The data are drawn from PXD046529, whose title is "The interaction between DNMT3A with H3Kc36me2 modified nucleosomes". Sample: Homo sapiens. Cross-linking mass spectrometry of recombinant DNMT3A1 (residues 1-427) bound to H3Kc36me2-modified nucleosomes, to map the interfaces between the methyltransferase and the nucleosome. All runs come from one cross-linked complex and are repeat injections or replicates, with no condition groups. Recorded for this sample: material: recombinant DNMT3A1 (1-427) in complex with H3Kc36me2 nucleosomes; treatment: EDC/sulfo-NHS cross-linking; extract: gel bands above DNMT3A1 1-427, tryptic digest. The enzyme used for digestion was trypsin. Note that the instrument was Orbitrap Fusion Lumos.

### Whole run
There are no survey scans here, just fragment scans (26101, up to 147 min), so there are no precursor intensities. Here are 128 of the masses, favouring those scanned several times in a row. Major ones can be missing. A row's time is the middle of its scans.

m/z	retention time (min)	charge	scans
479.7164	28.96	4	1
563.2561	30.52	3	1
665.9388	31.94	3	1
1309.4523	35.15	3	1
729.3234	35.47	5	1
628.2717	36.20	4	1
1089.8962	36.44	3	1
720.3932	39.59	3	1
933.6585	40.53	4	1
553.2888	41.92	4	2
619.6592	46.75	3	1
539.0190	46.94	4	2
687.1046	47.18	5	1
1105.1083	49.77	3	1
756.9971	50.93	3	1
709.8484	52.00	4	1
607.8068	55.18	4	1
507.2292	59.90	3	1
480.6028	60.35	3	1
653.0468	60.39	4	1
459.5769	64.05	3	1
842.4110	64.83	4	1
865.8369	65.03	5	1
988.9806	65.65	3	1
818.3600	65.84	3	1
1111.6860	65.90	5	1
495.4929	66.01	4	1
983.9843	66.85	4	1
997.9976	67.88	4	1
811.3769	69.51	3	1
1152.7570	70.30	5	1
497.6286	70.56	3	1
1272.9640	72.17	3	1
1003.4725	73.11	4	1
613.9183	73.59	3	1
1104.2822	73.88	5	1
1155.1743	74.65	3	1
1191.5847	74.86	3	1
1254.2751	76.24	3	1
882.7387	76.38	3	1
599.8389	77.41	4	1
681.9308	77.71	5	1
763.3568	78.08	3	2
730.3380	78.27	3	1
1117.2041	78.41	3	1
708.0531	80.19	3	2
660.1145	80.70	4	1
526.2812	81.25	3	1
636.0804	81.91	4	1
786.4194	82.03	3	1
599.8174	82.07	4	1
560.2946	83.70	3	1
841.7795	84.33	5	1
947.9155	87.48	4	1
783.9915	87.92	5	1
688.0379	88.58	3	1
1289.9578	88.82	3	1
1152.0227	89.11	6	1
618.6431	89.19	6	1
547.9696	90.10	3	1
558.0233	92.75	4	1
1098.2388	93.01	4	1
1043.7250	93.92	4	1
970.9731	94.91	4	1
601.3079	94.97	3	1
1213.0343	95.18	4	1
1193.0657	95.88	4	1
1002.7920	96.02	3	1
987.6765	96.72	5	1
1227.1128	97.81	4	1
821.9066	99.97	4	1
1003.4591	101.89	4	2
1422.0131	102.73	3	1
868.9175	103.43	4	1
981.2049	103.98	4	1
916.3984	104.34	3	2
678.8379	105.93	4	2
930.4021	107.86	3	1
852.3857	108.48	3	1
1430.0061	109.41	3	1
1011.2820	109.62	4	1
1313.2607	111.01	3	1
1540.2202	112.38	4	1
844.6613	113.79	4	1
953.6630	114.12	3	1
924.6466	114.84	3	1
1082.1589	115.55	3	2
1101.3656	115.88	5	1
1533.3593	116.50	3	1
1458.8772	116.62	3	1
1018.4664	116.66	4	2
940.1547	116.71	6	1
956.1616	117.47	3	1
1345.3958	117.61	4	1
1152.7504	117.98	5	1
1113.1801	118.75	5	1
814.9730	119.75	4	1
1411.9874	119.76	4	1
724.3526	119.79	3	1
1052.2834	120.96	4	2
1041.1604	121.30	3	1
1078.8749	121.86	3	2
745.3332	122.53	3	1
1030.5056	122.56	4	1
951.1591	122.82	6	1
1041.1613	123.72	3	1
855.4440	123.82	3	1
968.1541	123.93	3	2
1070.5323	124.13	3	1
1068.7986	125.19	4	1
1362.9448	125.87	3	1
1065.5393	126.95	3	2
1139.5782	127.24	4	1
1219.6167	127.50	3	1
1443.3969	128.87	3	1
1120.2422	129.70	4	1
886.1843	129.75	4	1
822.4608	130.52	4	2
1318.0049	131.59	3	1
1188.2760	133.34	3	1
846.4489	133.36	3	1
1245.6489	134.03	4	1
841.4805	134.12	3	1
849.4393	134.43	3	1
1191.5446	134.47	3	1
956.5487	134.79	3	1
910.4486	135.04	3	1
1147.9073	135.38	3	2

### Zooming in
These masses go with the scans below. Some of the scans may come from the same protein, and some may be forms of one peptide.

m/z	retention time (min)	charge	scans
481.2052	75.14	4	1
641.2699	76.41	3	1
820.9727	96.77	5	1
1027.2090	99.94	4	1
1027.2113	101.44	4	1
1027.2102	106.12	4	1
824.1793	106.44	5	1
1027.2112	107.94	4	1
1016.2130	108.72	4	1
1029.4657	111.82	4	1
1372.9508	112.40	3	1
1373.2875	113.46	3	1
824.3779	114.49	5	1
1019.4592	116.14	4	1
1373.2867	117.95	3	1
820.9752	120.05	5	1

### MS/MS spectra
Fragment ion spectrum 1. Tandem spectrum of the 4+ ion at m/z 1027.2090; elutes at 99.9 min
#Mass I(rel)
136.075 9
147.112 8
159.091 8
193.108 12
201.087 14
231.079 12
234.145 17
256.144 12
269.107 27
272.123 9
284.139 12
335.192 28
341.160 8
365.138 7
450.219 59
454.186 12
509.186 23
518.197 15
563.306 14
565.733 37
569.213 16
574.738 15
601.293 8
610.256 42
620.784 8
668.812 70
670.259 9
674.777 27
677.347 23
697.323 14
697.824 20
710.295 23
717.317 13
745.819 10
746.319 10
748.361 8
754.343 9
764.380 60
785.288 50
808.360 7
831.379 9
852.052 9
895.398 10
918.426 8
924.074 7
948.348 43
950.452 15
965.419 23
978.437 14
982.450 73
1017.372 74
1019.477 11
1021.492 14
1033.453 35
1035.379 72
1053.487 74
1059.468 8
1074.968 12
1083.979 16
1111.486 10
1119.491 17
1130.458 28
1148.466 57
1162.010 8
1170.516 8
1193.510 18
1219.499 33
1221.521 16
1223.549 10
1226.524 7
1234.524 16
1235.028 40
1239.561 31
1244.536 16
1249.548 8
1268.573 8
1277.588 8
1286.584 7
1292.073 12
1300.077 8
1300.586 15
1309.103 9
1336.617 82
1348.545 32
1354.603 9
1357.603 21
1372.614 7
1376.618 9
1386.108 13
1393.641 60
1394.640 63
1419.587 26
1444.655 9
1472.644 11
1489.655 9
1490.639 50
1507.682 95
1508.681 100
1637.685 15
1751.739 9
Match: HMNADTDYSIAEAAFNKGETAM[Oxidation]TINGPWAW[Dioxidation]SNIDTSK
Assignment confidence: probable, 85%
Alternatives: HMNADTDYSIAEAAFNKGETAM[Oxidation]TINGPW[Dioxidation]AWSNIDTSK (outside chance, 5%)
The peaks do not settle the modification site.
Protein: Maltose/maltodextrin-binding periplasmic protein (malE, P0AEX9, Escherichia coli)
Fragment assignments (first sequence):
m/z 136.08: Y immonium
m/z 147.11: y1+
m/z 159.09: W immonium
m/z 201.09: int(AE)
m/z 234.15: y2+
m/z 256.14: int(PW-CO)
m/z 269.11: b2+
m/z 272.12: int(AEA)
m/z 284.14: int(PW)
m/z 335.19: y3+
m/z 341.16: int(GPW)
m/z 365.14: b3-H2O+
m/z 450.22: y4+
m/z 454.19: b4+
m/z 509.19: b9-H2O++
m/z 518.20: b9++
m/z 563.31: y5+
m/z 565.73: b10-H2O++
m/z 569.21: b5+
m/z 574.74: b10++
m/z 610.26: b11++
m/z 668.81: y11++
m/z 670.26: b6+
m/z 674.78: b12++
m/z 677.35: y6+
m/z 697.32: y12++
m/z 697.82: y12++ M+1
m/z 710.30: b13++
m/z 745.82: b14++
m/z 746.32: b14++ M+1
m/z 754.34: y13++
m/z 764.38: y7+
m/z 785.29: b7+
m/z 924.07: b26+++
m/z 948.35: b8+
m/z 965.42: y8-NH3+
m/z 982.45: y8+
m/z 1017.37: b9-H2O+
m/z 1033.45: b19++
m/z 1035.38: b9+
m/z 1053.49: y9+
m/z 1074.97: b20-H2O++
m/z 1083.98: b20++
m/z 1119.49: b21++
m/z 1130.46: b10-H2O+
m/z 1148.47: b10+
m/z 1219.50: b11+
m/z 1234.52: b23-H2O++
m/z 1235.03: b23-NH3++
m/z 1239.56: y10+
m/z 1300.08: b24++
m/z 1300.59: b24++ M+1
m/z 1336.62: y11+
m/z 1348.55: b12+
m/z 1376.62: y12-NH3+
m/z 1393.64: y12+
m/z 1394.64: y12+ M+1
m/z 1419.59: b13+
m/z 1507.68: y13+
m/z 1508.68: y13+ M+1
m/z 1637.69: b15+
m/z 1751.74: b16+

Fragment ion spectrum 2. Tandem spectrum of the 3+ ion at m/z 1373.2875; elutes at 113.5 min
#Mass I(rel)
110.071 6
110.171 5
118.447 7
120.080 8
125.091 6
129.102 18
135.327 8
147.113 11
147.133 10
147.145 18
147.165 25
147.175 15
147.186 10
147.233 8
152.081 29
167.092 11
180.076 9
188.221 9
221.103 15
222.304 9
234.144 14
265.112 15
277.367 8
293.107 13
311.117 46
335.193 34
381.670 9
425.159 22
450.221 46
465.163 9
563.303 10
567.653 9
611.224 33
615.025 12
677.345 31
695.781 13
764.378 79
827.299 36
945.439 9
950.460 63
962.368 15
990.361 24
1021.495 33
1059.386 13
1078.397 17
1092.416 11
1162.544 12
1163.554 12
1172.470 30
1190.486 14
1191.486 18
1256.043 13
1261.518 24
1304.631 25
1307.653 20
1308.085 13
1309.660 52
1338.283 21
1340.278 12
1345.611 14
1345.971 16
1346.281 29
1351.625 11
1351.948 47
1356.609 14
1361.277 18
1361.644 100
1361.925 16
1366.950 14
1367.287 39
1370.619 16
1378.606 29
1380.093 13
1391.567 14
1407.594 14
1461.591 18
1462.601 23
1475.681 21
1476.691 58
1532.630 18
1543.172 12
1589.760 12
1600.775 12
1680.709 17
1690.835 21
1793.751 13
Match: HM[Oxidation]NADTDYSIAEAAFNK[Acetyl]GETAMTINGPWAWSNIDTSK isolated at M+2
Assignment confidence: uncertain, 55%
Alternatives: HM[Oxidation]NADTDYSIAEAAFNK[Acetyl]GETAMTIN[Deamidated]GPWAWSNIDTSK isolated at M+1 (outside chance, 20%); HMNADTDYSIAEAAFNK[Acetyl]GETAM[Oxidation]TINGPWAWSNIDTSK isolated at M+2 (outside chance, 10%)
Protein: Maltose/maltodextrin-binding periplasmic protein (malE, P0AEX9, Escherichia coli)
Fragment assignments (first sequence):
m/z 110.07: H immonium
m/z 120.08: F immonium
m/z 129.10: y1-H2O+
m/z 147.11: y1+
m/z 221.10: b2-CH4SO+
m/z 234.14: y2+
m/z 293.11: b5++
m/z 335.19: y3+
m/z 450.22: y4+
m/z 563.30: y5+
m/z 677.35: y6+
m/z 764.38: y7+
m/z 950.46: y8+
m/z 1021.50: y9+
m/z 1304.63: y11+
m/z 1361.64: y12+
m/z 1366.95: p-NH3+++
m/z 1367.29: p-NH3+++ M+1
m/z 1475.68: y13+
m/z 1476.69: y27++

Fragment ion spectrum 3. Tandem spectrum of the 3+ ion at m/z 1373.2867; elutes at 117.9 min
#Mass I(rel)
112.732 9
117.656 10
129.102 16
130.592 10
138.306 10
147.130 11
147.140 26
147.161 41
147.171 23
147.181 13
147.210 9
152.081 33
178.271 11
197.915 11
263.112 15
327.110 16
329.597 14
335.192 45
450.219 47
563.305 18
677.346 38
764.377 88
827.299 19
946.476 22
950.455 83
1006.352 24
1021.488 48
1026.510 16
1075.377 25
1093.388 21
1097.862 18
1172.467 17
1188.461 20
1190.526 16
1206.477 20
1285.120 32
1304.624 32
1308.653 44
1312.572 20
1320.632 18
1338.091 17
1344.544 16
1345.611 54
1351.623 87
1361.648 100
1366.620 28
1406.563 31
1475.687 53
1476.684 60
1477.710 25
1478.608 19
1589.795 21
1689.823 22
Match: [Acetyl]-HM[Oxidation]NADTDYSIAEAAFNKGETAMTINGPWAWSNIDTSK isolated at M+2
Assignment confidence: probable, 90%
Protein: Maltose/maltodextrin-binding periplasmic protein (malE, P0AEX9, Escherichia coli)
Fragment assignments:
m/z 129.10: y1-H2O+
m/z 152.08: a1+
m/z 263.11: b2-CH4SO+
m/z 327.11: b2+
m/z 335.19: y3+
m/z 450.22: y4+
m/z 563.31: y5+
m/z 677.35: y6+
m/z 764.38: y7+
m/z 950.46: y8+
m/z 1006.35: b8+
m/z 1021.49: y9+
m/z 1075.38: b9-H2O+
m/z 1093.39: b9+
m/z 1188.46: b10-H2O+
m/z 1206.48: b10+
m/z 1304.62: y11+
m/z 1312.57: b24-NH3++
m/z 1361.65: y12+
m/z 1366.62: p-H2O+++
m/z 1406.56: b12+
m/z 1475.69: y13+
m/z 1476.68: y13+ M+1
m/z 1689.82: y15+

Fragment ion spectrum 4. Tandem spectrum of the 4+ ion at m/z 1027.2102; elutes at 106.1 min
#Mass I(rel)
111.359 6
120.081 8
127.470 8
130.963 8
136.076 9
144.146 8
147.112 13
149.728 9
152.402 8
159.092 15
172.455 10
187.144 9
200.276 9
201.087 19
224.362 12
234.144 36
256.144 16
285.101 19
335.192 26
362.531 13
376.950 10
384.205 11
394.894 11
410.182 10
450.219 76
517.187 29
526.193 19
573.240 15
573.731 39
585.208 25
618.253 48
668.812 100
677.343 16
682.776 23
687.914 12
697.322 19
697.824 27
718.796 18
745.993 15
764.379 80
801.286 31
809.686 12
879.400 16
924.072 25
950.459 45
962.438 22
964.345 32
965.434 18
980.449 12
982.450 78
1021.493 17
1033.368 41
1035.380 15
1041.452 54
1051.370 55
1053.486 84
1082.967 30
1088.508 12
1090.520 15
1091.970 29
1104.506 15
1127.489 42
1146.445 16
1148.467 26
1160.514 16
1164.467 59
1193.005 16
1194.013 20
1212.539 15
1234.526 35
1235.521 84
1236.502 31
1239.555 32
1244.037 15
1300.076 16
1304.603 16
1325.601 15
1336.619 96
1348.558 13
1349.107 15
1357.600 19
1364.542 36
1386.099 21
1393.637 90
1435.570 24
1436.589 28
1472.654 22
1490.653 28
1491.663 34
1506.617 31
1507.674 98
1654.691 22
Match: HM[Oxidation]NADTDYSIAEAAFNKGETAMTINGPWAW[Dioxidation]SNIDTSK
Assignment confidence: uncertain, 50%
Alternatives: HM[Oxidation]NADTDYSIAEAAFNKGETAMTINGPW[Dioxidation]AWSNIDTSK (uncertain, 40%)
The peaks do not settle the modification site.
Protein: Maltose/maltodextrin-binding periplasmic protein (malE, P0AEX9, Escherichia coli)
Fragment assignments (first sequence):
m/z 120.08: F immonium
m/z 136.08: Y immonium
m/z 147.11: y1+
m/z 159.09: y3-H2O++
m/z 201.09: int(AE)
m/z 234.14: y2+
m/z 285.10: b2+
m/z 335.19: y3+
m/z 450.22: y4+
m/z 517.19: b9-H2O++
m/z 526.19: b9++
m/z 573.73: b10-H2O++
m/z 585.21: b5+
m/z 618.25: b11++
m/z 668.81: y11++
m/z 677.34: y6+
m/z 682.78: b12++
m/z 697.32: y12++
m/z 697.82: y12++ M+1
m/z 764.38: y7+
m/z 801.29: b7+
m/z 924.07: b26+++
m/z 962.44: y17++
m/z 964.35: b8+
m/z 982.45: y8+
m/z 1033.37: b9-H2O+
m/z 1041.45: b19++
m/z 1051.37: b9+
m/z 1053.49: y9+
m/z 1082.97: b20-H2O++
m/z 1091.97: b20++
m/z 1127.49: b21++
m/z 1146.45: b10-H2O+
m/z 1164.47: b10+
m/z 1193.01: b22++
m/z 1234.53: b23-H2O++
m/z 1239.56: y10+
m/z 1300.08: b24++
m/z 1336.62: y11+
m/z 1364.54: b12+
m/z 1393.64: y12+
m/z 1435.57: b13+
m/z 1490.65: y13-NH3+
m/z 1491.66: y13-NH3+ M+1
m/z 1506.62: b14+
m/z 1507.67: y13+

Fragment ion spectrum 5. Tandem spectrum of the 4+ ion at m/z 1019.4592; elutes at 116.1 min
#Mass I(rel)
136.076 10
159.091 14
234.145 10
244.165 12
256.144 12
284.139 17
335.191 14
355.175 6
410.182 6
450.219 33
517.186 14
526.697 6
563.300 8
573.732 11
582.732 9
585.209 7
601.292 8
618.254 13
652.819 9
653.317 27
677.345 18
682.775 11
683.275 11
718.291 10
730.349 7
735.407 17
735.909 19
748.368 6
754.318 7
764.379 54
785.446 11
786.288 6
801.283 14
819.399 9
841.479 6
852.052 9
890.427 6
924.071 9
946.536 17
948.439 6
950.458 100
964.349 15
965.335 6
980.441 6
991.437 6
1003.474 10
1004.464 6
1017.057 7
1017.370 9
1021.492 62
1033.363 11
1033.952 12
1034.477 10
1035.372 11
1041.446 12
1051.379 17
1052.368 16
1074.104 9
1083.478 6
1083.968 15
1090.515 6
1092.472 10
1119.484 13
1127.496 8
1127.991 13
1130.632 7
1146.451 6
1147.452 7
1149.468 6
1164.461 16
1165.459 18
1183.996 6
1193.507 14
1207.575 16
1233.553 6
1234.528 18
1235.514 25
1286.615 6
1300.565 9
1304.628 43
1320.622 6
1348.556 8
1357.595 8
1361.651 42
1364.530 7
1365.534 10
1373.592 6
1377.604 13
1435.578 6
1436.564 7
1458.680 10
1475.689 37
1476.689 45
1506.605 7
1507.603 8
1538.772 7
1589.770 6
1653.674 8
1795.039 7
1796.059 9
Against scan 1, the neutral mass is about 31.00 Da lighter. Shared peaks include that scan's y2+, y3+, y4+, y5+, y6+ and y7+.
Match: HM[Oxidation]NADTDYSIAEAAFN[Deamidated]KGETAMTINGPWAWSNIDTSK
Assignment confidence: uncertain, 60%
Alternatives: HM[Oxidation]NADTDYSIAEAAFNKGETAMTIN[Deamidated]GPWAWSNIDTSK (outside chance, 10%)
The peaks do not settle the modification site.
Protein: Maltose/maltodextrin-binding periplasmic protein (malE, P0AEX9, Escherichia coli), if the peptide is right
Fragment assignments (first sequence):
m/z 136.08: Y immonium
m/z 159.09: W immonium
m/z 234.15: y2+
m/z 256.14: int(PW-CO)
m/z 284.14: int(PW)
m/z 335.19: y3+
m/z 355.18: int(PWA)
m/z 450.22: y4+
m/z 517.19: b9-H2O++
m/z 563.30: y5+
m/z 573.73: b10-H2O++
m/z 582.73: b10++
m/z 585.21: b5+
m/z 618.25: b11++
m/z 652.82: y11++
m/z 677.35: y6+
m/z 682.78: b12++
m/z 683.28: b12++ M+1
m/z 718.29: b13++
m/z 764.38: y7+
m/z 801.28: b7+
m/z 948.44: y35++++
m/z 950.46: y8+
m/z 964.35: b8+
m/z 1003.47: y9-H2O+
m/z 1004.46: y9-NH3+
m/z 1021.49: y9+
m/z 1033.36: b9-H2O+
m/z 1051.38: b9+
m/z 1092.47: b20++
m/z 1127.99: b21++
m/z 1146.45: b10-H2O+
m/z 1147.45: b10-H2O+ M+1
m/z 1164.46: b10+
m/z 1165.46: b10+ M+1
m/z 1193.51: b22++
m/z 1207.58: y10+
m/z 1235.51: b11+
m/z 1286.62: y11-H2O+
m/z 1300.57: b24++
m/z 1304.63: y11+
m/z 1320.62: y24++
m/z 1357.60: b25++
m/z 1361.65: y12+
m/z 1364.53: b12+
m/z 1365.53: b12+ M+1
m/z 1435.58: b13+
m/z 1458.68: y13-NH3+
m/z 1475.69: y13+
m/z 1476.69: y13+ M+1
m/z 1506.61: b14+
m/z 1507.60: b14+ M+1
m/z 1653.67: b15+

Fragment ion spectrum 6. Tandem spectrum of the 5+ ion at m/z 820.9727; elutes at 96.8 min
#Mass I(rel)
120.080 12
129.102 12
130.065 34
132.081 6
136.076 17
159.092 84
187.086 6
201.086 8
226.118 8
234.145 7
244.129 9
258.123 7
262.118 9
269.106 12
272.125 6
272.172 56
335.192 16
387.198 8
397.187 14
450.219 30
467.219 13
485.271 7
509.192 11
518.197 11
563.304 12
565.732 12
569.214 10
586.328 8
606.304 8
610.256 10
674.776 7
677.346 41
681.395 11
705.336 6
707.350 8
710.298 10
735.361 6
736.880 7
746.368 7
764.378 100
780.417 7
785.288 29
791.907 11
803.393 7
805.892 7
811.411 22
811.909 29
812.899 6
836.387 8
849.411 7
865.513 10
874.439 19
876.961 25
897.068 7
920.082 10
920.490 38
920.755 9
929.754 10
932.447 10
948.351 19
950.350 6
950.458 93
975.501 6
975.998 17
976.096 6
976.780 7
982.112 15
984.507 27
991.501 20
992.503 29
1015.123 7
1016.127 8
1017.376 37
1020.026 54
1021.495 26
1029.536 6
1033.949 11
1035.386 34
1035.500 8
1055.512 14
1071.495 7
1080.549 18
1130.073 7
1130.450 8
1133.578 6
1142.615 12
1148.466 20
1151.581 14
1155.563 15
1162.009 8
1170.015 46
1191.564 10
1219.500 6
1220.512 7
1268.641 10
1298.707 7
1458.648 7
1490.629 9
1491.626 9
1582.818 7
Relative to scan 1, this peptide measures about 4.98 Da lighter. The peaks in common include that scan's b12++, b13++, y2+, y3+, y4+, y5+, y6+ and y7+.
Match: HMNADTDYSIAEAAFNK[Acetyl]GETAMTIN[Deamidated]GPWAWSNIDTSK
Assignment confidence: favoured, 65%
Alternatives: HMNADTDYSIAEAAFN[Deamidated]K[Acetyl]GETAMTINGPWAWSNIDTSK (outside chance, 20%); HMNADTDYSIAEAAFNK[Acetyl]GETAMTINGPWAWSNIDTSK isolated at M+1 (outside chance, 5%)
A deamidated peptide is hard to tell from a heavier isotope of the unmodified one.
Protein: Maltose/maltodextrin-binding periplasmic protein (malE, P0AEX9, Escherichia coli)
Fragment assignments (first sequence):
m/z 120.08: F immonium
m/z 129.10: y1-H2O+
m/z 136.08: Y immonium
m/z 201.09: int(AE)
m/z 234.15: y2+
m/z 258.12: int(WA)
m/z 262.12: int(FN)
m/z 269.11: b2+
m/z 272.13: int(AEA)
m/z 335.19: y3+
m/z 450.22: y4+
m/z 467.22: y8-NH3++
m/z 509.19: b9-H2O++
m/z 518.20: b9++
m/z 563.30: y5+
m/z 565.73: b10-H2O++
m/z 569.21: b5+
m/z 610.26: b11++
m/z 674.78: b12++
m/z 677.35: y6+
m/z 710.30: b13++
m/z 746.37: y7-H2O+
m/z 764.38: y7+
m/z 785.29: b7+
m/z 932.45: y8-H2O+
m/z 948.35: b8+
m/z 950.46: y8+
m/z 1017.38: b9-H2O+
m/z 1021.50: y9+
m/z 1035.39: b9+
m/z 1130.45: b10-H2O+
m/z 1148.47: b10+
m/z 1219.50: b11+
m/z 1220.51: b11+ M+1
m/z 1490.63: b14+
m/z 1491.63: b14+ M+1

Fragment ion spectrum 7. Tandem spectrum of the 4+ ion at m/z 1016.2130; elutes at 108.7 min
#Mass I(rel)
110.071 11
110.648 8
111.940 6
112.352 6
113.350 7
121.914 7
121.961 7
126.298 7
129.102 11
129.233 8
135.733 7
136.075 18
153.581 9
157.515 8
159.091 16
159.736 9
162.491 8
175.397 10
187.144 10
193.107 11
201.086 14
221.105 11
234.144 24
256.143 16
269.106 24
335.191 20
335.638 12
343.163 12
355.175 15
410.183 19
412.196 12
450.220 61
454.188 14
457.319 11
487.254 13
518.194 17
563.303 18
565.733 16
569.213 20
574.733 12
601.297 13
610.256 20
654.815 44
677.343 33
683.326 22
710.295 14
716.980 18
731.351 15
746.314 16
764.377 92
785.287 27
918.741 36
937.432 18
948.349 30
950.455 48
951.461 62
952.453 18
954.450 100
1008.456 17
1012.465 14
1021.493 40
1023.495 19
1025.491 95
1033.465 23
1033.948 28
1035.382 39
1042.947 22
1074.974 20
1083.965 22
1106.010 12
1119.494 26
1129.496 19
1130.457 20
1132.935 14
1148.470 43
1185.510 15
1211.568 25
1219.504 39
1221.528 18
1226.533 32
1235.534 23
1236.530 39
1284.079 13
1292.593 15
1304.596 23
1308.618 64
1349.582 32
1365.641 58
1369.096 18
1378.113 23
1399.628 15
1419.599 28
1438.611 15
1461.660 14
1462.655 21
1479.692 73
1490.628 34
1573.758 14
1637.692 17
Compared with scan 1, this peptide measures about 43.98 Da lighter. The peaks in common include scan 1's b20++, b21++, y2+, y3+, y4+, y5+, y6+ and y7+.
Match: HMNADTDYSIAEAAFNKGETAMTINGPWAW[Trp->Kynurenin]SNIDTSK
Assignment confidence: uncertain, 55%
Alternatives: HMNADTDYSIAEAAFNKGETAMTINGPW[Trp->Kynurenin]AWSNIDTSK (outside chance, 35%)
The peaks do not settle the modification site.
Protein: Maltose/maltodextrin-binding periplasmic protein (malE, P0AEX9, Escherichia coli)
Fragment assignments (first sequence):
m/z 110.07: H immonium
m/z 129.10: y1-H2O+
m/z 136.08: Y immonium
m/z 159.09: W immonium
m/z 201.09: int(AE)
m/z 234.14: y2+
m/z 269.11: b2+
m/z 335.19: y3+
m/z 335.64: b6++
m/z 343.16: int(NID)
m/z 355.18: int(PWA)
m/z 412.20: int(GPWA)
m/z 450.22: y4+
m/z 454.19: b4+
m/z 518.19: b9++
m/z 563.30: y5+
m/z 565.73: b10-H2O++
m/z 569.21: b5+
m/z 574.73: b10++
m/z 610.26: b11++
m/z 654.82: y11++
m/z 677.34: y6+
m/z 683.33: y12++
m/z 710.30: b13++
m/z 764.38: y7+
m/z 785.29: b7+
m/z 918.74: b26+++
m/z 937.43: y8-NH3+
m/z 948.35: b8+
m/z 954.45: y8+
m/z 1008.46: y9-NH3+
m/z 1025.49: y9+
m/z 1035.38: b9+
m/z 1074.97: b20-H2O++
m/z 1083.97: b20++
m/z 1119.49: b21++
m/z 1130.46: b10-H2O+
m/z 1148.47: b10+
m/z 1211.57: y10+
m/z 1219.50: b11+
m/z 1226.53: b23-H2O++
m/z 1235.53: b23++
m/z 1308.62: y11+
m/z 1365.64: y12+
m/z 1369.10: b26-NH3++
m/z 1419.60: b13+
m/z 1461.66: y13-H2O+
m/z 1462.66: y13-NH3+
m/z 1479.69: y13+
m/z 1490.63: b14+
m/z 1637.69: b15+

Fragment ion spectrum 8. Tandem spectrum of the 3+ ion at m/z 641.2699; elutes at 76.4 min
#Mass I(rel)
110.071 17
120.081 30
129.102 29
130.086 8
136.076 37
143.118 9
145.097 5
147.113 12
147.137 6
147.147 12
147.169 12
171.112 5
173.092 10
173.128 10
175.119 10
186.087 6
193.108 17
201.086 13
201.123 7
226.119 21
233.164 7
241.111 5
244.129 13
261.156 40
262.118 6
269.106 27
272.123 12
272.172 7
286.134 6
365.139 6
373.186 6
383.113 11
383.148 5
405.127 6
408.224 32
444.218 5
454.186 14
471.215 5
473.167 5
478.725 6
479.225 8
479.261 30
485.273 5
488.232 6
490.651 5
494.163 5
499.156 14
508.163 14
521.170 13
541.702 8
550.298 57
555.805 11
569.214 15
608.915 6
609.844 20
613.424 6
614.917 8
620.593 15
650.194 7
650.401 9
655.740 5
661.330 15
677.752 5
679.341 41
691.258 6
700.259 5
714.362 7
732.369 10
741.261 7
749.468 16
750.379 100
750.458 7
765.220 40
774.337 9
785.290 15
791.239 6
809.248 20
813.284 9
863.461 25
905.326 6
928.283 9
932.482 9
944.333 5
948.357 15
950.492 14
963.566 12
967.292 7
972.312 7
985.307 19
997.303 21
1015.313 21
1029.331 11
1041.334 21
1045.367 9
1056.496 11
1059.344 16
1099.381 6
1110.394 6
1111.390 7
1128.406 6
Relative to scan 1, the neutral mass is about 2184.02 Da lighter. Recurring here: that scan's b2+, b4+, b5+ and y1+.
Match: HMNADTDYSIAEAAFNK with an aluminium ion in place of three protons (+23.958 Da) (unlocalised)
Assignment confidence: probable, 90%
Protein: Maltose/maltodextrin-binding periplasmic protein (malE, P0AEX9, Escherichia coli)
Fragment assignments:
m/z 110.07: H immonium
m/z 120.08: F immonium
m/z 129.10: y1-H2O+
m/z 130.09: y1-NH3+
m/z 136.08: Y immonium
m/z 147.11: y1+
m/z 173.09: int(AE-CO)
m/z 173.13: int(SI-CO)
m/z 186.09: int(NA)
m/z 201.09: int(AE)
m/z 201.12: int(SI)
m/z 241.11: a2+
m/z 244.13: y2-NH3+
m/z 261.16: y2+
m/z 262.12: int(FN)
m/z 269.11: b2+
m/z 272.12: int(AEA)
m/z 365.14: b3-H2O+
m/z 383.15: b3+
m/z 405.13: b7++
m/z 408.22: y3+
m/z 454.19: b4+
m/z 479.26: y4+
m/z 521.17: b9-H2O++
m/z 550.30: y5+
m/z 569.21: b5+
m/z 661.33: y6-H2O+
m/z 677.75: b12-H2O++
m/z 679.34: y6+
m/z 732.37: y7-H2O+
m/z 750.38: y7+
m/z 791.24: b7-H2O+
m/z 809.25: b7+
m/z 863.46: y8+
m/z 932.48: y9-H2O+
m/z 950.49: y9+
m/z 972.31: b8+
m/z 1041.33: b9-H2O+
m/z 1059.34: b9+

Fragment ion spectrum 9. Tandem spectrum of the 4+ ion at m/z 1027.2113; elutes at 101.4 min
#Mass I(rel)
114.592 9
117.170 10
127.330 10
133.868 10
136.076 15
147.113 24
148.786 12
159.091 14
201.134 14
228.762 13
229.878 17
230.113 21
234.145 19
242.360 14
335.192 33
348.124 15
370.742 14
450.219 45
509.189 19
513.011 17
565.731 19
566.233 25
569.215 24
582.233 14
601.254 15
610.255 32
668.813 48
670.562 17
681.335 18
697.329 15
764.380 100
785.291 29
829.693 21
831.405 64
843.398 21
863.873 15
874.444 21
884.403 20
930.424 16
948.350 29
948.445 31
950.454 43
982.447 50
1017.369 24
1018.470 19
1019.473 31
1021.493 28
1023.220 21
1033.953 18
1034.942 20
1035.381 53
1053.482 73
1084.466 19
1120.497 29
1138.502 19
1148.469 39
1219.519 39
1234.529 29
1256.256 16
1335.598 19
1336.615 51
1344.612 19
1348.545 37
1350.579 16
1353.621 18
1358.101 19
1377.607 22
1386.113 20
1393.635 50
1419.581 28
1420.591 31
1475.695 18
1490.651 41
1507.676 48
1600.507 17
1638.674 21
Same precursor as scan 1. The peaks in common include that scan's y7+, y8+, y9+, y11+, y11++, y12+, y12++ and y13+.
Match: HMNADTDYSIAEAAFNKGETAM[Oxidation]TINGPWAW[Dioxidation]SNIDTSK
Assignment confidence: uncertain, 60%
Alternatives: HMNADTDYSIAEAAFNKGETAM[Oxidation]TINGPW[Dioxidation]AWSNIDTSK (outside chance, 30%)
The peaks do not settle the modification site.
Protein: Maltose/maltodextrin-binding periplasmic protein (malE, P0AEX9, Escherichia coli)
Fragment assignments (first sequence):
m/z 136.08: Y immonium
m/z 147.11: y1+
m/z 159.09: W immonium
m/z 234.15: y2+
m/z 335.19: y3+
m/z 450.22: y4+
m/z 509.19: b9-H2O++
m/z 565.73: b10-H2O++
m/z 566.23: b10-H2O++ M+1
m/z 569.22: b5+
m/z 601.25: b11-H2O++
m/z 610.26: b11++
m/z 668.81: y11++
m/z 697.33: y12++
m/z 764.38: y7+
m/z 785.29: b7+
m/z 948.35: b8+
m/z 982.45: y8+
m/z 1017.37: b9-H2O+
m/z 1035.38: b9+
m/z 1053.48: y9+
m/z 1148.47: b10+
m/z 1234.53: b23-H2O++
m/z 1335.60: y24-NH3++
m/z 1336.62: y11+
m/z 1348.55: b12+
m/z 1393.64: y12+
m/z 1419.58: b13+
m/z 1420.59: b13+ M+1
m/z 1507.68: y13+

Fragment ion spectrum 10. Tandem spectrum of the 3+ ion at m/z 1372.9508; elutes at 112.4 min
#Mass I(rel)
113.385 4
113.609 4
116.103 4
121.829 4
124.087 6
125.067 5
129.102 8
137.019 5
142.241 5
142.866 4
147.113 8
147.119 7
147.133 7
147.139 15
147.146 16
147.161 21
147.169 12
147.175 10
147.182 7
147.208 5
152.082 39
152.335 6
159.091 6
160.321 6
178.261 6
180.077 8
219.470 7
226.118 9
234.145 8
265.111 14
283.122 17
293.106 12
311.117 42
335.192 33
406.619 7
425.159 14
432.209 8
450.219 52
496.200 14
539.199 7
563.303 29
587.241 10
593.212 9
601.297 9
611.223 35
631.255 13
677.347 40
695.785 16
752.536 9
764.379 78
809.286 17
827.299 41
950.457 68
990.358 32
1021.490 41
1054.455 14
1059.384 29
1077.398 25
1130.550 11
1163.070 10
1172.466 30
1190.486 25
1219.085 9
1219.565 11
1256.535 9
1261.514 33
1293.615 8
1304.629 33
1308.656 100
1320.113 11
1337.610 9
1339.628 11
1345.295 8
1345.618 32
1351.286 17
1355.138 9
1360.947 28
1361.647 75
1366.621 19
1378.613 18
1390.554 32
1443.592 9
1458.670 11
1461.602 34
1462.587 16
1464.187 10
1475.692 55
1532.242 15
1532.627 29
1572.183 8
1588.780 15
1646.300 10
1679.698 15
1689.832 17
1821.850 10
Match: [Acetyl]-HMNADTDYSIAEAAFNKGETAM[Oxidation]TINGPWAWSNIDTSK isolated at M+1
Assignment confidence: secure, 99%
Protein: Maltose/maltodextrin-binding periplasmic protein (malE, P0AEX9, Escherichia coli)
Fragment assignments:
m/z 129.10: y1-H2O+
m/z 147.11: y1+
m/z 152.08: a1+
m/z 159.09: W immonium
m/z 180.08: b1+
m/z 234.15: y2+
m/z 283.12: a2+
m/z 293.11: b2-H2O+
m/z 311.12: b2+
m/z 335.19: y3+
m/z 425.16: b3+
m/z 432.21: y4-H2O+
m/z 450.22: y4+
m/z 496.20: b4+
m/z 539.20: b9++
m/z 563.30: y5+
m/z 593.21: b5-H2O+
m/z 611.22: b5+
m/z 631.26: b11++
m/z 677.35: y6+
m/z 695.79: b12++
m/z 764.38: y7+
m/z 809.29: b7-H2O+
m/z 827.30: b7+
m/z 950.46: y8+
m/z 990.36: b8+
m/z 1021.49: y9+
m/z 1054.46: b19++
m/z 1059.38: b9-H2O+
m/z 1077.40: b9+
m/z 1172.47: b10-H2O+
m/z 1190.49: b10+
m/z 1219.09: y22++
m/z 1261.51: b11+
m/z 1304.63: y11+
m/z 1351.29: p-CH4SO+++
m/z 1355.14: y25-NH3++
m/z 1361.65: y12+
m/z 1366.62: p-H2O+++
m/z 1390.55: b12+
m/z 1443.59: b13-H2O+
m/z 1458.67: y13-NH3+
m/z 1461.60: b13+
m/z 1475.69: y13+
m/z 1532.63: b14+
m/z 1588.78: y14+
m/z 1679.70: b15+
m/z 1689.83: y15+

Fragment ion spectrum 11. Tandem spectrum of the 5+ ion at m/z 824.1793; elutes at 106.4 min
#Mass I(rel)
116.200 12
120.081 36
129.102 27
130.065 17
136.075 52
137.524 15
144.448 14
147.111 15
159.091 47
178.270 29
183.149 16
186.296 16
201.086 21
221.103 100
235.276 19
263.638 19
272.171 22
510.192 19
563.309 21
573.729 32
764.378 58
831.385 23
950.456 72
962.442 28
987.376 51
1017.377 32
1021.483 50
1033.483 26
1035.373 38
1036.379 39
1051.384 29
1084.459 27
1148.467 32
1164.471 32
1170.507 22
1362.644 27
Match: HMNADTDYSIAEAAFNK[Acetyl]GETAM[Oxidation]TINGPWAWSNIDTSK isolated at M+1
Assignment confidence: uncertain, 40%
Alternatives: HMNADTDYSIAEAAFNK[Acetyl]GETAM[Oxidation]TIN[Deamidated]GPWAWSNIDTSK (outside chance, 10%); HMNADTDYSIAEAAFNK[Acetyl]GETAMTINGPW[Oxidation]AWSNIDTSK isolated at M+1 (outside chance, 5%)
Protein: Maltose/maltodextrin-binding periplasmic protein (malE, P0AEX9, Escherichia coli), if the peptide is right
Fragment assignments (first sequence):
m/z 120.08: F immonium
m/z 129.10: y1-H2O+
m/z 136.08: Y immonium
m/z 147.11: y1+
m/z 159.09: W immonium
m/z 563.31: y5+
m/z 764.38: y7+
m/z 950.46: y8+
m/z 1017.38: b9-H2O+
m/z 1021.48: y9+
m/z 1035.37: b9+
m/z 1036.38: b9+ M+1
m/z 1148.47: b10+

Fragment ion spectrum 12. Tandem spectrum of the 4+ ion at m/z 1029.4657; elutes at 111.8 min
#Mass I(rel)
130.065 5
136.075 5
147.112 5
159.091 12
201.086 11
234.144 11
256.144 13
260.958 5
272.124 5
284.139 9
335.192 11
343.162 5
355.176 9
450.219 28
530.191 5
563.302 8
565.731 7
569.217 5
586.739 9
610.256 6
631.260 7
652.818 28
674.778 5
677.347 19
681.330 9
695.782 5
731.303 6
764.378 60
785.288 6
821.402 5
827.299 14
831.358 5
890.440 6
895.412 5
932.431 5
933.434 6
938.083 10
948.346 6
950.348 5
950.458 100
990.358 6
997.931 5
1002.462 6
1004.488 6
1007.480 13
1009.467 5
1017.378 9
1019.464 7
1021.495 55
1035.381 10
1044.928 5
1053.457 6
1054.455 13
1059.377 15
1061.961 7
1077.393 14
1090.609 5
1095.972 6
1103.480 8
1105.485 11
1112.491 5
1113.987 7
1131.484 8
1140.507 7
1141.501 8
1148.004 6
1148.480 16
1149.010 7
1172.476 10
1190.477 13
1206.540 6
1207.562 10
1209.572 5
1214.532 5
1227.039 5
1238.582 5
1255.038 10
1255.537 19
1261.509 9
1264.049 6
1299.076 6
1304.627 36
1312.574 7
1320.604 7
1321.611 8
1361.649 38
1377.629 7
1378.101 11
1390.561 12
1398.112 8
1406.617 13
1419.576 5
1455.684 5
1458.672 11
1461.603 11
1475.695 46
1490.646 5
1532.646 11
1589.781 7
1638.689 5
Compared with scan 1, this peptide measures about 9.03 Da heavier. Recurring here: scan 1's b13+, y1+, y2+, y3+, y4+, y5+, y6+ and y7+.
Match: HMNADTDYSIAEAAFNK[Carbamidomethyl]GETAMTINGPWAWSNIDTSK
Assignment confidence: uncertain, 50%
Alternatives: HMNADTDYSIAEAAFNKGE[Carbamidomethyl]TAMTINGPWAWSNIDTSK (outside chance, 20%)
The peaks do not settle the modification site.
Protein: Maltose/maltodextrin-binding periplasmic protein (malE, P0AEX9, Escherichia coli), if the peptide is right
Fragment assignments (first sequence):
m/z 136.08: Y immonium
m/z 147.11: y1+
m/z 159.09: W immonium
m/z 201.09: int(AE)
m/z 234.14: y2+
m/z 256.14: int(PW-CO)
m/z 272.12: int(AEA)
m/z 284.14: int(PW)
m/z 335.19: y3+
m/z 343.16: int(NID)
m/z 355.18: int(PWA)
m/z 450.22: y4+
m/z 563.30: y5+
m/z 565.73: b10-H2O++
m/z 569.22: b5+
m/z 610.26: b11++
m/z 652.82: y11++
m/z 674.78: b12++
m/z 677.35: y6+
m/z 681.33: y12++
m/z 764.38: y7+
m/z 785.29: b7+
m/z 933.43: y8-NH3+
m/z 948.35: b8+
m/z 950.46: y8+
m/z 1017.38: b9-H2O+
m/z 1021.50: y9+
m/z 1035.38: b9+
m/z 1053.46: b19-NH3++
m/z 1061.96: b19++
m/z 1103.48: b20-H2O++
m/z 1112.49: b20++
m/z 1148.00: b21++
m/z 1148.48: b10+
m/z 1207.56: y10+
m/z 1255.04: b23-H2O++
m/z 1255.54: b23-NH3++
m/z 1264.05: b23++
m/z 1304.63: y11+
m/z 1320.60: b24++
m/z 1361.65: y12+
m/z 1419.58: b13+
m/z 1458.67: y13-NH3+
m/z 1475.70: y13+

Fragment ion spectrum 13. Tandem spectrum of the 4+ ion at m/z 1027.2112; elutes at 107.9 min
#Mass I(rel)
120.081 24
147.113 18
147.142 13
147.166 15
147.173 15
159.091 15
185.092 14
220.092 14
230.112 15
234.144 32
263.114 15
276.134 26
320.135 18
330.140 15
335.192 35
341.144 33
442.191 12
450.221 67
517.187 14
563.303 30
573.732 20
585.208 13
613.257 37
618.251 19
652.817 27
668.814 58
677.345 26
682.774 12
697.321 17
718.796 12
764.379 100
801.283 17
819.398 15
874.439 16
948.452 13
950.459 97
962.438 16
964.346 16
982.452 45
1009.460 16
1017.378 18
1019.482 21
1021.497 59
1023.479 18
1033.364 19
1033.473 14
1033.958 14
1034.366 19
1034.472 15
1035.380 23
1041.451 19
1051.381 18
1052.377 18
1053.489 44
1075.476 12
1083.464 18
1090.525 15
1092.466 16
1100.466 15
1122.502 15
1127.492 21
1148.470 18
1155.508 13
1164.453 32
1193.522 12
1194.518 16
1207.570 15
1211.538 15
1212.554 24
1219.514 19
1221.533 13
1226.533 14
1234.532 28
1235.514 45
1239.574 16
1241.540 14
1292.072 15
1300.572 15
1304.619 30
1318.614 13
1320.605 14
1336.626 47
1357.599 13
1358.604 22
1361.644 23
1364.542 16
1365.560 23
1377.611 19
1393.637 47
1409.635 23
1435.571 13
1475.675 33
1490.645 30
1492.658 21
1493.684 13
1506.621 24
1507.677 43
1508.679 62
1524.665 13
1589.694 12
The same precursor as scan 1, but 8 min later. A modification may sit on another residue here, which would move the fragments between the two sites. Shared peaks include that scan's y6+, y7+, y10+, y11+, y11++, y12+, y12++ and y13+.
Match: HM[Oxidation]NADTDYSIAEAAFNKGETAMTINGPW[Dioxidation]AWSNIDTSK
Assignment confidence: uncertain, 55%
Alternatives: HM[Oxidation]NADTDYSIAEAAFNKGETAMTINGPWAW[Dioxidation]SNIDTSK (outside chance, 25%)
The peaks do not settle the modification site.
Protein: Maltose/maltodextrin-binding periplasmic protein (malE, P0AEX9, Escherichia coli)
Fragment assignments (first sequence):
m/z 120.08: F immonium
m/z 147.11: y1+
m/z 159.09: W immonium
m/z 234.14: y2+
m/z 335.19: y3+
m/z 450.22: y4+
m/z 517.19: b9-H2O++
m/z 563.30: y5+
m/z 573.73: b10-H2O++
m/z 585.21: b5+
m/z 618.25: b11++
m/z 668.81: y11++
m/z 677.35: y6+
m/z 682.77: b12++
m/z 697.32: y12++
m/z 764.38: y7+
m/z 801.28: b7+
m/z 950.46: y8+
m/z 962.44: y17++
m/z 964.35: b8+
m/z 1021.50: y9+
m/z 1033.36: b9-H2O+
m/z 1034.37: b9-NH3+
m/z 1041.45: b19++
m/z 1051.38: b9+
m/z 1052.38: b9+ M+1
m/z 1083.46: b20-NH3++
m/z 1100.47: b10-CH4SO+
m/z 1127.49: b21++
m/z 1164.45: b10+
m/z 1234.53: b23-H2O++
m/z 1235.51: b11+
m/z 1239.57: y10+
m/z 1318.61: y11-H2O+
m/z 1336.63: y11+
m/z 1364.54: b12+
m/z 1393.64: y12+
m/z 1435.57: b13+
m/z 1490.65: y13-NH3+
m/z 1506.62: b14+
m/z 1507.68: y13+
m/z 1508.68: y13+ M+1
m/z 1589.69: b15-CH4SO+

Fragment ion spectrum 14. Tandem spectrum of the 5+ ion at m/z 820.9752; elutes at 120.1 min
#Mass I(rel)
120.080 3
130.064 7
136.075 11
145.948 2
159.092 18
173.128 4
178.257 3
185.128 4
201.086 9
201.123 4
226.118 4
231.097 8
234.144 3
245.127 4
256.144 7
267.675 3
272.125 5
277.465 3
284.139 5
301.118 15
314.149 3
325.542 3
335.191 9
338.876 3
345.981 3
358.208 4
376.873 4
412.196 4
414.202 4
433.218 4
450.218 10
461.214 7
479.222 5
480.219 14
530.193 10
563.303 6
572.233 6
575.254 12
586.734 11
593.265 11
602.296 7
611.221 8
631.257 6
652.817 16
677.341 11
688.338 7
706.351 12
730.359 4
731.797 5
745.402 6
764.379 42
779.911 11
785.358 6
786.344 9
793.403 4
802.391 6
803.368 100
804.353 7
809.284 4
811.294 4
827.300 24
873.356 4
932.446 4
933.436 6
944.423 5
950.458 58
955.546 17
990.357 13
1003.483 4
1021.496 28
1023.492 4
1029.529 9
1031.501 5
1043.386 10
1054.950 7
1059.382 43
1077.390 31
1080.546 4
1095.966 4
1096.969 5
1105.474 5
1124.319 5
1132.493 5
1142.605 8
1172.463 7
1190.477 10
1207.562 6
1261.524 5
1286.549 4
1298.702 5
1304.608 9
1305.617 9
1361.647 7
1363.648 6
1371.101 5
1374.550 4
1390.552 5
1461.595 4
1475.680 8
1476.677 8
Match: [Acetyl]-HMNADTDYSIAEAAFNKGETAMTINGPWAWSNIDTSK isolated at M+1
Assignment confidence: secure, 99%
Protein: Maltose/maltodextrin-binding periplasmic protein (malE, P0AEX9, Escherichia coli)
Fragment assignments:
m/z 120.08: F immonium
m/z 136.08: Y immonium
m/z 159.09: y3-H2O++
m/z 173.13: int(SI-CO)
m/z 185.13: int(IA)
m/z 201.09: int(AE)
m/z 201.12: int(SI)
m/z 231.10: int(ET)
m/z 234.14: y2+
m/z 256.14: int(PW-CO)
m/z 272.13: int(AEA)
m/z 284.14: int(PW)
m/z 335.19: y3+
m/z 412.20: int(GPWA)
m/z 450.22: y4+
m/z 530.19: b9-H2O++
m/z 563.30: y5+
m/z 586.73: b10-H2O++
m/z 611.22: b5+
m/z 631.26: b11++
m/z 652.82: y11++
m/z 677.34: y6+
m/z 764.38: y7+
m/z 804.35: b22+++
m/z 809.28: b7-H2O+
m/z 827.30: b7+
m/z 932.45: y8-H2O+
m/z 933.44: y8-NH3+
m/z 950.46: y8+
m/z 990.36: b8+
m/z 1003.48: y9-H2O+
m/z 1021.50: y9+
m/z 1059.38: b9-H2O+
m/z 1077.39: b9+
m/z 1095.97: b20-H2O++
m/z 1172.46: b10-H2O+
m/z 1190.48: b10+
m/z 1207.56: y10+
m/z 1261.52: b11+
m/z 1304.61: y11+
m/z 1305.62: y11+ M+1
m/z 1361.65: y12+
m/z 1390.55: b12+
m/z 1461.60: b13+
m/z 1475.68: y13+
m/z 1476.68: y13+ M+1

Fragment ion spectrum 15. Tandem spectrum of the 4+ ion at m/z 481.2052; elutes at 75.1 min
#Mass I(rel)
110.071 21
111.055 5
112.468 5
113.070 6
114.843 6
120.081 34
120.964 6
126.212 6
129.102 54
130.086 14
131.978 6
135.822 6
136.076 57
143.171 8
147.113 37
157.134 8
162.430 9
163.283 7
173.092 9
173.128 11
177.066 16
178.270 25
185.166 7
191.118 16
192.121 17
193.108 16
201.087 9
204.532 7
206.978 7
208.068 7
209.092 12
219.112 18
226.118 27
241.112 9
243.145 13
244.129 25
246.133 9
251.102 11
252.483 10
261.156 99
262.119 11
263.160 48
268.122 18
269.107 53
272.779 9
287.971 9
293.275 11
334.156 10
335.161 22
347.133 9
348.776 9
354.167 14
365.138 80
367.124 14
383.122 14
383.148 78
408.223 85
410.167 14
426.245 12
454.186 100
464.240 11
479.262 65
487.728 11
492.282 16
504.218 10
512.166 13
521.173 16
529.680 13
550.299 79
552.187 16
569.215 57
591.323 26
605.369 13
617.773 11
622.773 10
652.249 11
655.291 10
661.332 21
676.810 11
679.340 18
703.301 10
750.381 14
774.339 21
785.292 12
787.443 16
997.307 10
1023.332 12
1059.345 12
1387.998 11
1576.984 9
Same neutral mass as scan 8, at another charge. A modification may sit on another residue here, which would move the fragments between the two sites. Shared peaks include scan 8's b3+, b4+, b5+, y1+, y2+, y3+, y4+ and y5+.
Match: HMNADTDYSIAEAAFNK + an aluminium ion in place of three protons (+23.958 Da) (site open)
Assignment confidence: probable, 90%
Protein: Maltose/maltodextrin-binding periplasmic protein (malE, P0AEX9, Escherichia coli)
Fragment assignments:
m/z 110.07: H immonium
m/z 120.08: F immonium
m/z 129.10: y1-H2O+
m/z 130.09: y1-NH3+
m/z 136.08: Y immonium
m/z 147.11: y1+
m/z 191.12: int(AF-CO)
m/z 219.11: int(AF)
m/z 241.11: a2+
m/z 243.15: y2-H2O+
m/z 244.13: y2-NH3+
m/z 251.10: int(YS)
m/z 261.16: y2+
m/z 262.12: int(FN)
m/z 269.11: b2+
m/z 365.14: b3-H2O+
m/z 383.15: b3+
m/z 408.22: y3+
m/z 454.19: b4+
m/z 479.26: y4+
m/z 487.73: y9++
m/z 550.30: y5+
m/z 552.19: b5-NH3+
m/z 569.22: b5+
m/z 617.77: y11-H2O++
m/z 652.25: b6-H2O+
m/z 703.30: y6+
m/z 774.34: y7+
m/z 785.29: b7+

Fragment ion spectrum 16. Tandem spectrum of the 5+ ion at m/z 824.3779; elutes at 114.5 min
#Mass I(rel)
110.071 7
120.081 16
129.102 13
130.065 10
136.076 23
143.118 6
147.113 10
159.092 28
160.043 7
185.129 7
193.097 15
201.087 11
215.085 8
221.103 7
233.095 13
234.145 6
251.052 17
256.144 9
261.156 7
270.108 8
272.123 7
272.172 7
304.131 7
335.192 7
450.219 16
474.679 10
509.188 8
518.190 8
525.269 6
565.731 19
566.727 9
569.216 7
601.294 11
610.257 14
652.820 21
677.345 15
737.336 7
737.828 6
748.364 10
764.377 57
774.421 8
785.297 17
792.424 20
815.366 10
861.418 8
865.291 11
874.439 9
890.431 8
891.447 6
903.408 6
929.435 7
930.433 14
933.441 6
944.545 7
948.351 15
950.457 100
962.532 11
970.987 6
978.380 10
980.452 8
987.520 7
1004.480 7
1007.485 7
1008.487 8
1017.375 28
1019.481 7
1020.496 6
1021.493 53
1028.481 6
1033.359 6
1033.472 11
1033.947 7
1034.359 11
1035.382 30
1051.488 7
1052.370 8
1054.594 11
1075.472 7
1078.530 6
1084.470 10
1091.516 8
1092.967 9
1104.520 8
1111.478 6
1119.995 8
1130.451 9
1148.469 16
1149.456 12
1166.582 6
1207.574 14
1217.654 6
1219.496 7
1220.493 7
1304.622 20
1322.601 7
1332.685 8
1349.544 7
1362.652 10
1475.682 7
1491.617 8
Match: HMNADTDYSIAEAAFNK[Acetyl]GETAM[Oxidation]TINGPWAWSNIDTSK isolated at M+2
Assignment confidence: probable, 85%
Protein: Maltose/maltodextrin-binding periplasmic protein (malE, P0AEX9, Escherichia coli)
Fragment assignments:
m/z 110.07: H immonium
m/z 120.08: F immonium
m/z 129.10: y1-H2O+
m/z 136.08: Y immonium
m/z 143.12: K(ac) immonium
m/z 147.11: y1+
m/z 159.09: y3-H2O++
m/z 185.13: int(IA)
m/z 201.09: int(AE)
m/z 234.15: y2+
m/z 272.12: int(AEA)
m/z 335.19: y3+
m/z 450.22: y4+
m/z 474.68: b8++
m/z 509.19: b9-H2O++
m/z 518.19: b9++
m/z 565.73: b10-H2O++
m/z 569.22: b5+
m/z 610.26: b11++
m/z 652.82: y11++
m/z 677.35: y6+
m/z 764.38: y7+
m/z 948.35: b8+
m/z 950.46: y8+
m/z 1017.38: b9-H2O+
m/z 1021.49: y9+
m/z 1035.38: b9+
m/z 1130.45: b10-H2O+
m/z 1148.47: b10+
m/z 1207.57: y10+
m/z 1219.50: b11+
m/z 1220.49: b11+ M+1
m/z 1304.62: y11+
m/z 1475.68: y13+

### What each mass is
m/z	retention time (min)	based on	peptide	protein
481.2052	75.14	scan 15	HMNADTDYSIAEAAFNK, carrying an aluminium ion in place of three protons (+23.958 Da) at an undetermined site	malE
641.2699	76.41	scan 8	HMNADTDYSIAEAAFNK plus an aluminium ion in place of three protons (+23.958 Da), site not determined	malE
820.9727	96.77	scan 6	HMNADTDYSIAEAAFNK[Acetyl]GETAMTIN[Deamidated]GPWAWSNIDTSK (uncertain)	malE
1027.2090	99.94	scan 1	HMNADTDYSIAEAAFNKGETAM[Oxidation]TINGPWAW[Dioxidation]SNIDTSK (site uncertain)	malE
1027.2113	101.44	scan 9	HMNADTDYSIAEAAFNKGETAM[Oxidation]TINGPWAW[Dioxidation]SNIDTSK (site uncertain)	malE
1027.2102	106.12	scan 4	HM[Oxidation]NADTDYSIAEAAFNKGETAMTINGPWAW[Dioxidation]SNIDTSK (site uncertain)	malE
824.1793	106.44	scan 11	HMNADTDYSIAEAAFNK[Acetyl]GETAM[Oxidation]TINGPWAWSNIDTSK isolated at M+1 (only a guess)	malE, if the peptide is right
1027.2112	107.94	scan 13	HM[Oxidation]NADTDYSIAEAAFNKGETAMTINGPW[Dioxidation]AWSNIDTSK (site uncertain)	malE
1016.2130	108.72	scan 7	HMNADTDYSIAEAAFNKGETAMTINGPWAW[Trp->Kynurenin]SNIDTSK (site uncertain)	malE
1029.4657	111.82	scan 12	HMNADTDYSIAEAAFNK[Carbamidomethyl]GETAMTINGPWAWSNIDTSK (uncertain)	malE, if the peptide is right
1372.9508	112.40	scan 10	[Acetyl]-HMNADTDYSIAEAAFNKGETAM[Oxidation]TINGPWAWSNIDTSK isolated at M+1	malE
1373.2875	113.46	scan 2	HM[Oxidation]NADTDYSIAEAAFNK[Acetyl]GETAMTINGPWAWSNIDTSK isolated at M+2 (modification uncertain)	malE
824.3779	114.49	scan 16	HMNADTDYSIAEAAFNK[Acetyl]GETAM[Oxidation]TINGPWAWSNIDTSK isolated at M+2	malE
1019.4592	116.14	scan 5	HM[Oxidation]NADTDYSIAEAAFN[Deamidated]KGETAMTINGPWAWSNIDTSK (uncertain)	malE, if the peptide is right
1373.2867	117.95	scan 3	[Acetyl]-HM[Oxidation]NADTDYSIAEAAFNKGETAMTINGPWAWSNIDTSK isolated at M+2	malE
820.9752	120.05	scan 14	[Acetyl]-HMNADTDYSIAEAAFNKGETAMTINGPWAWSNIDTSK isolated at M+1	malE

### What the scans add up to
- Scans 1, 2, 3, 4, 6, 7, 8, 9, 10, 13, 14, 15 and 16: 2 peptides of Maltose/maltodextrin-binding periplasmic protein (malE, P0AEX9, Escherichia coli). These scans cover residues 229-265 of its 396 residues. Scans 5, 11 and 12 may belong here too.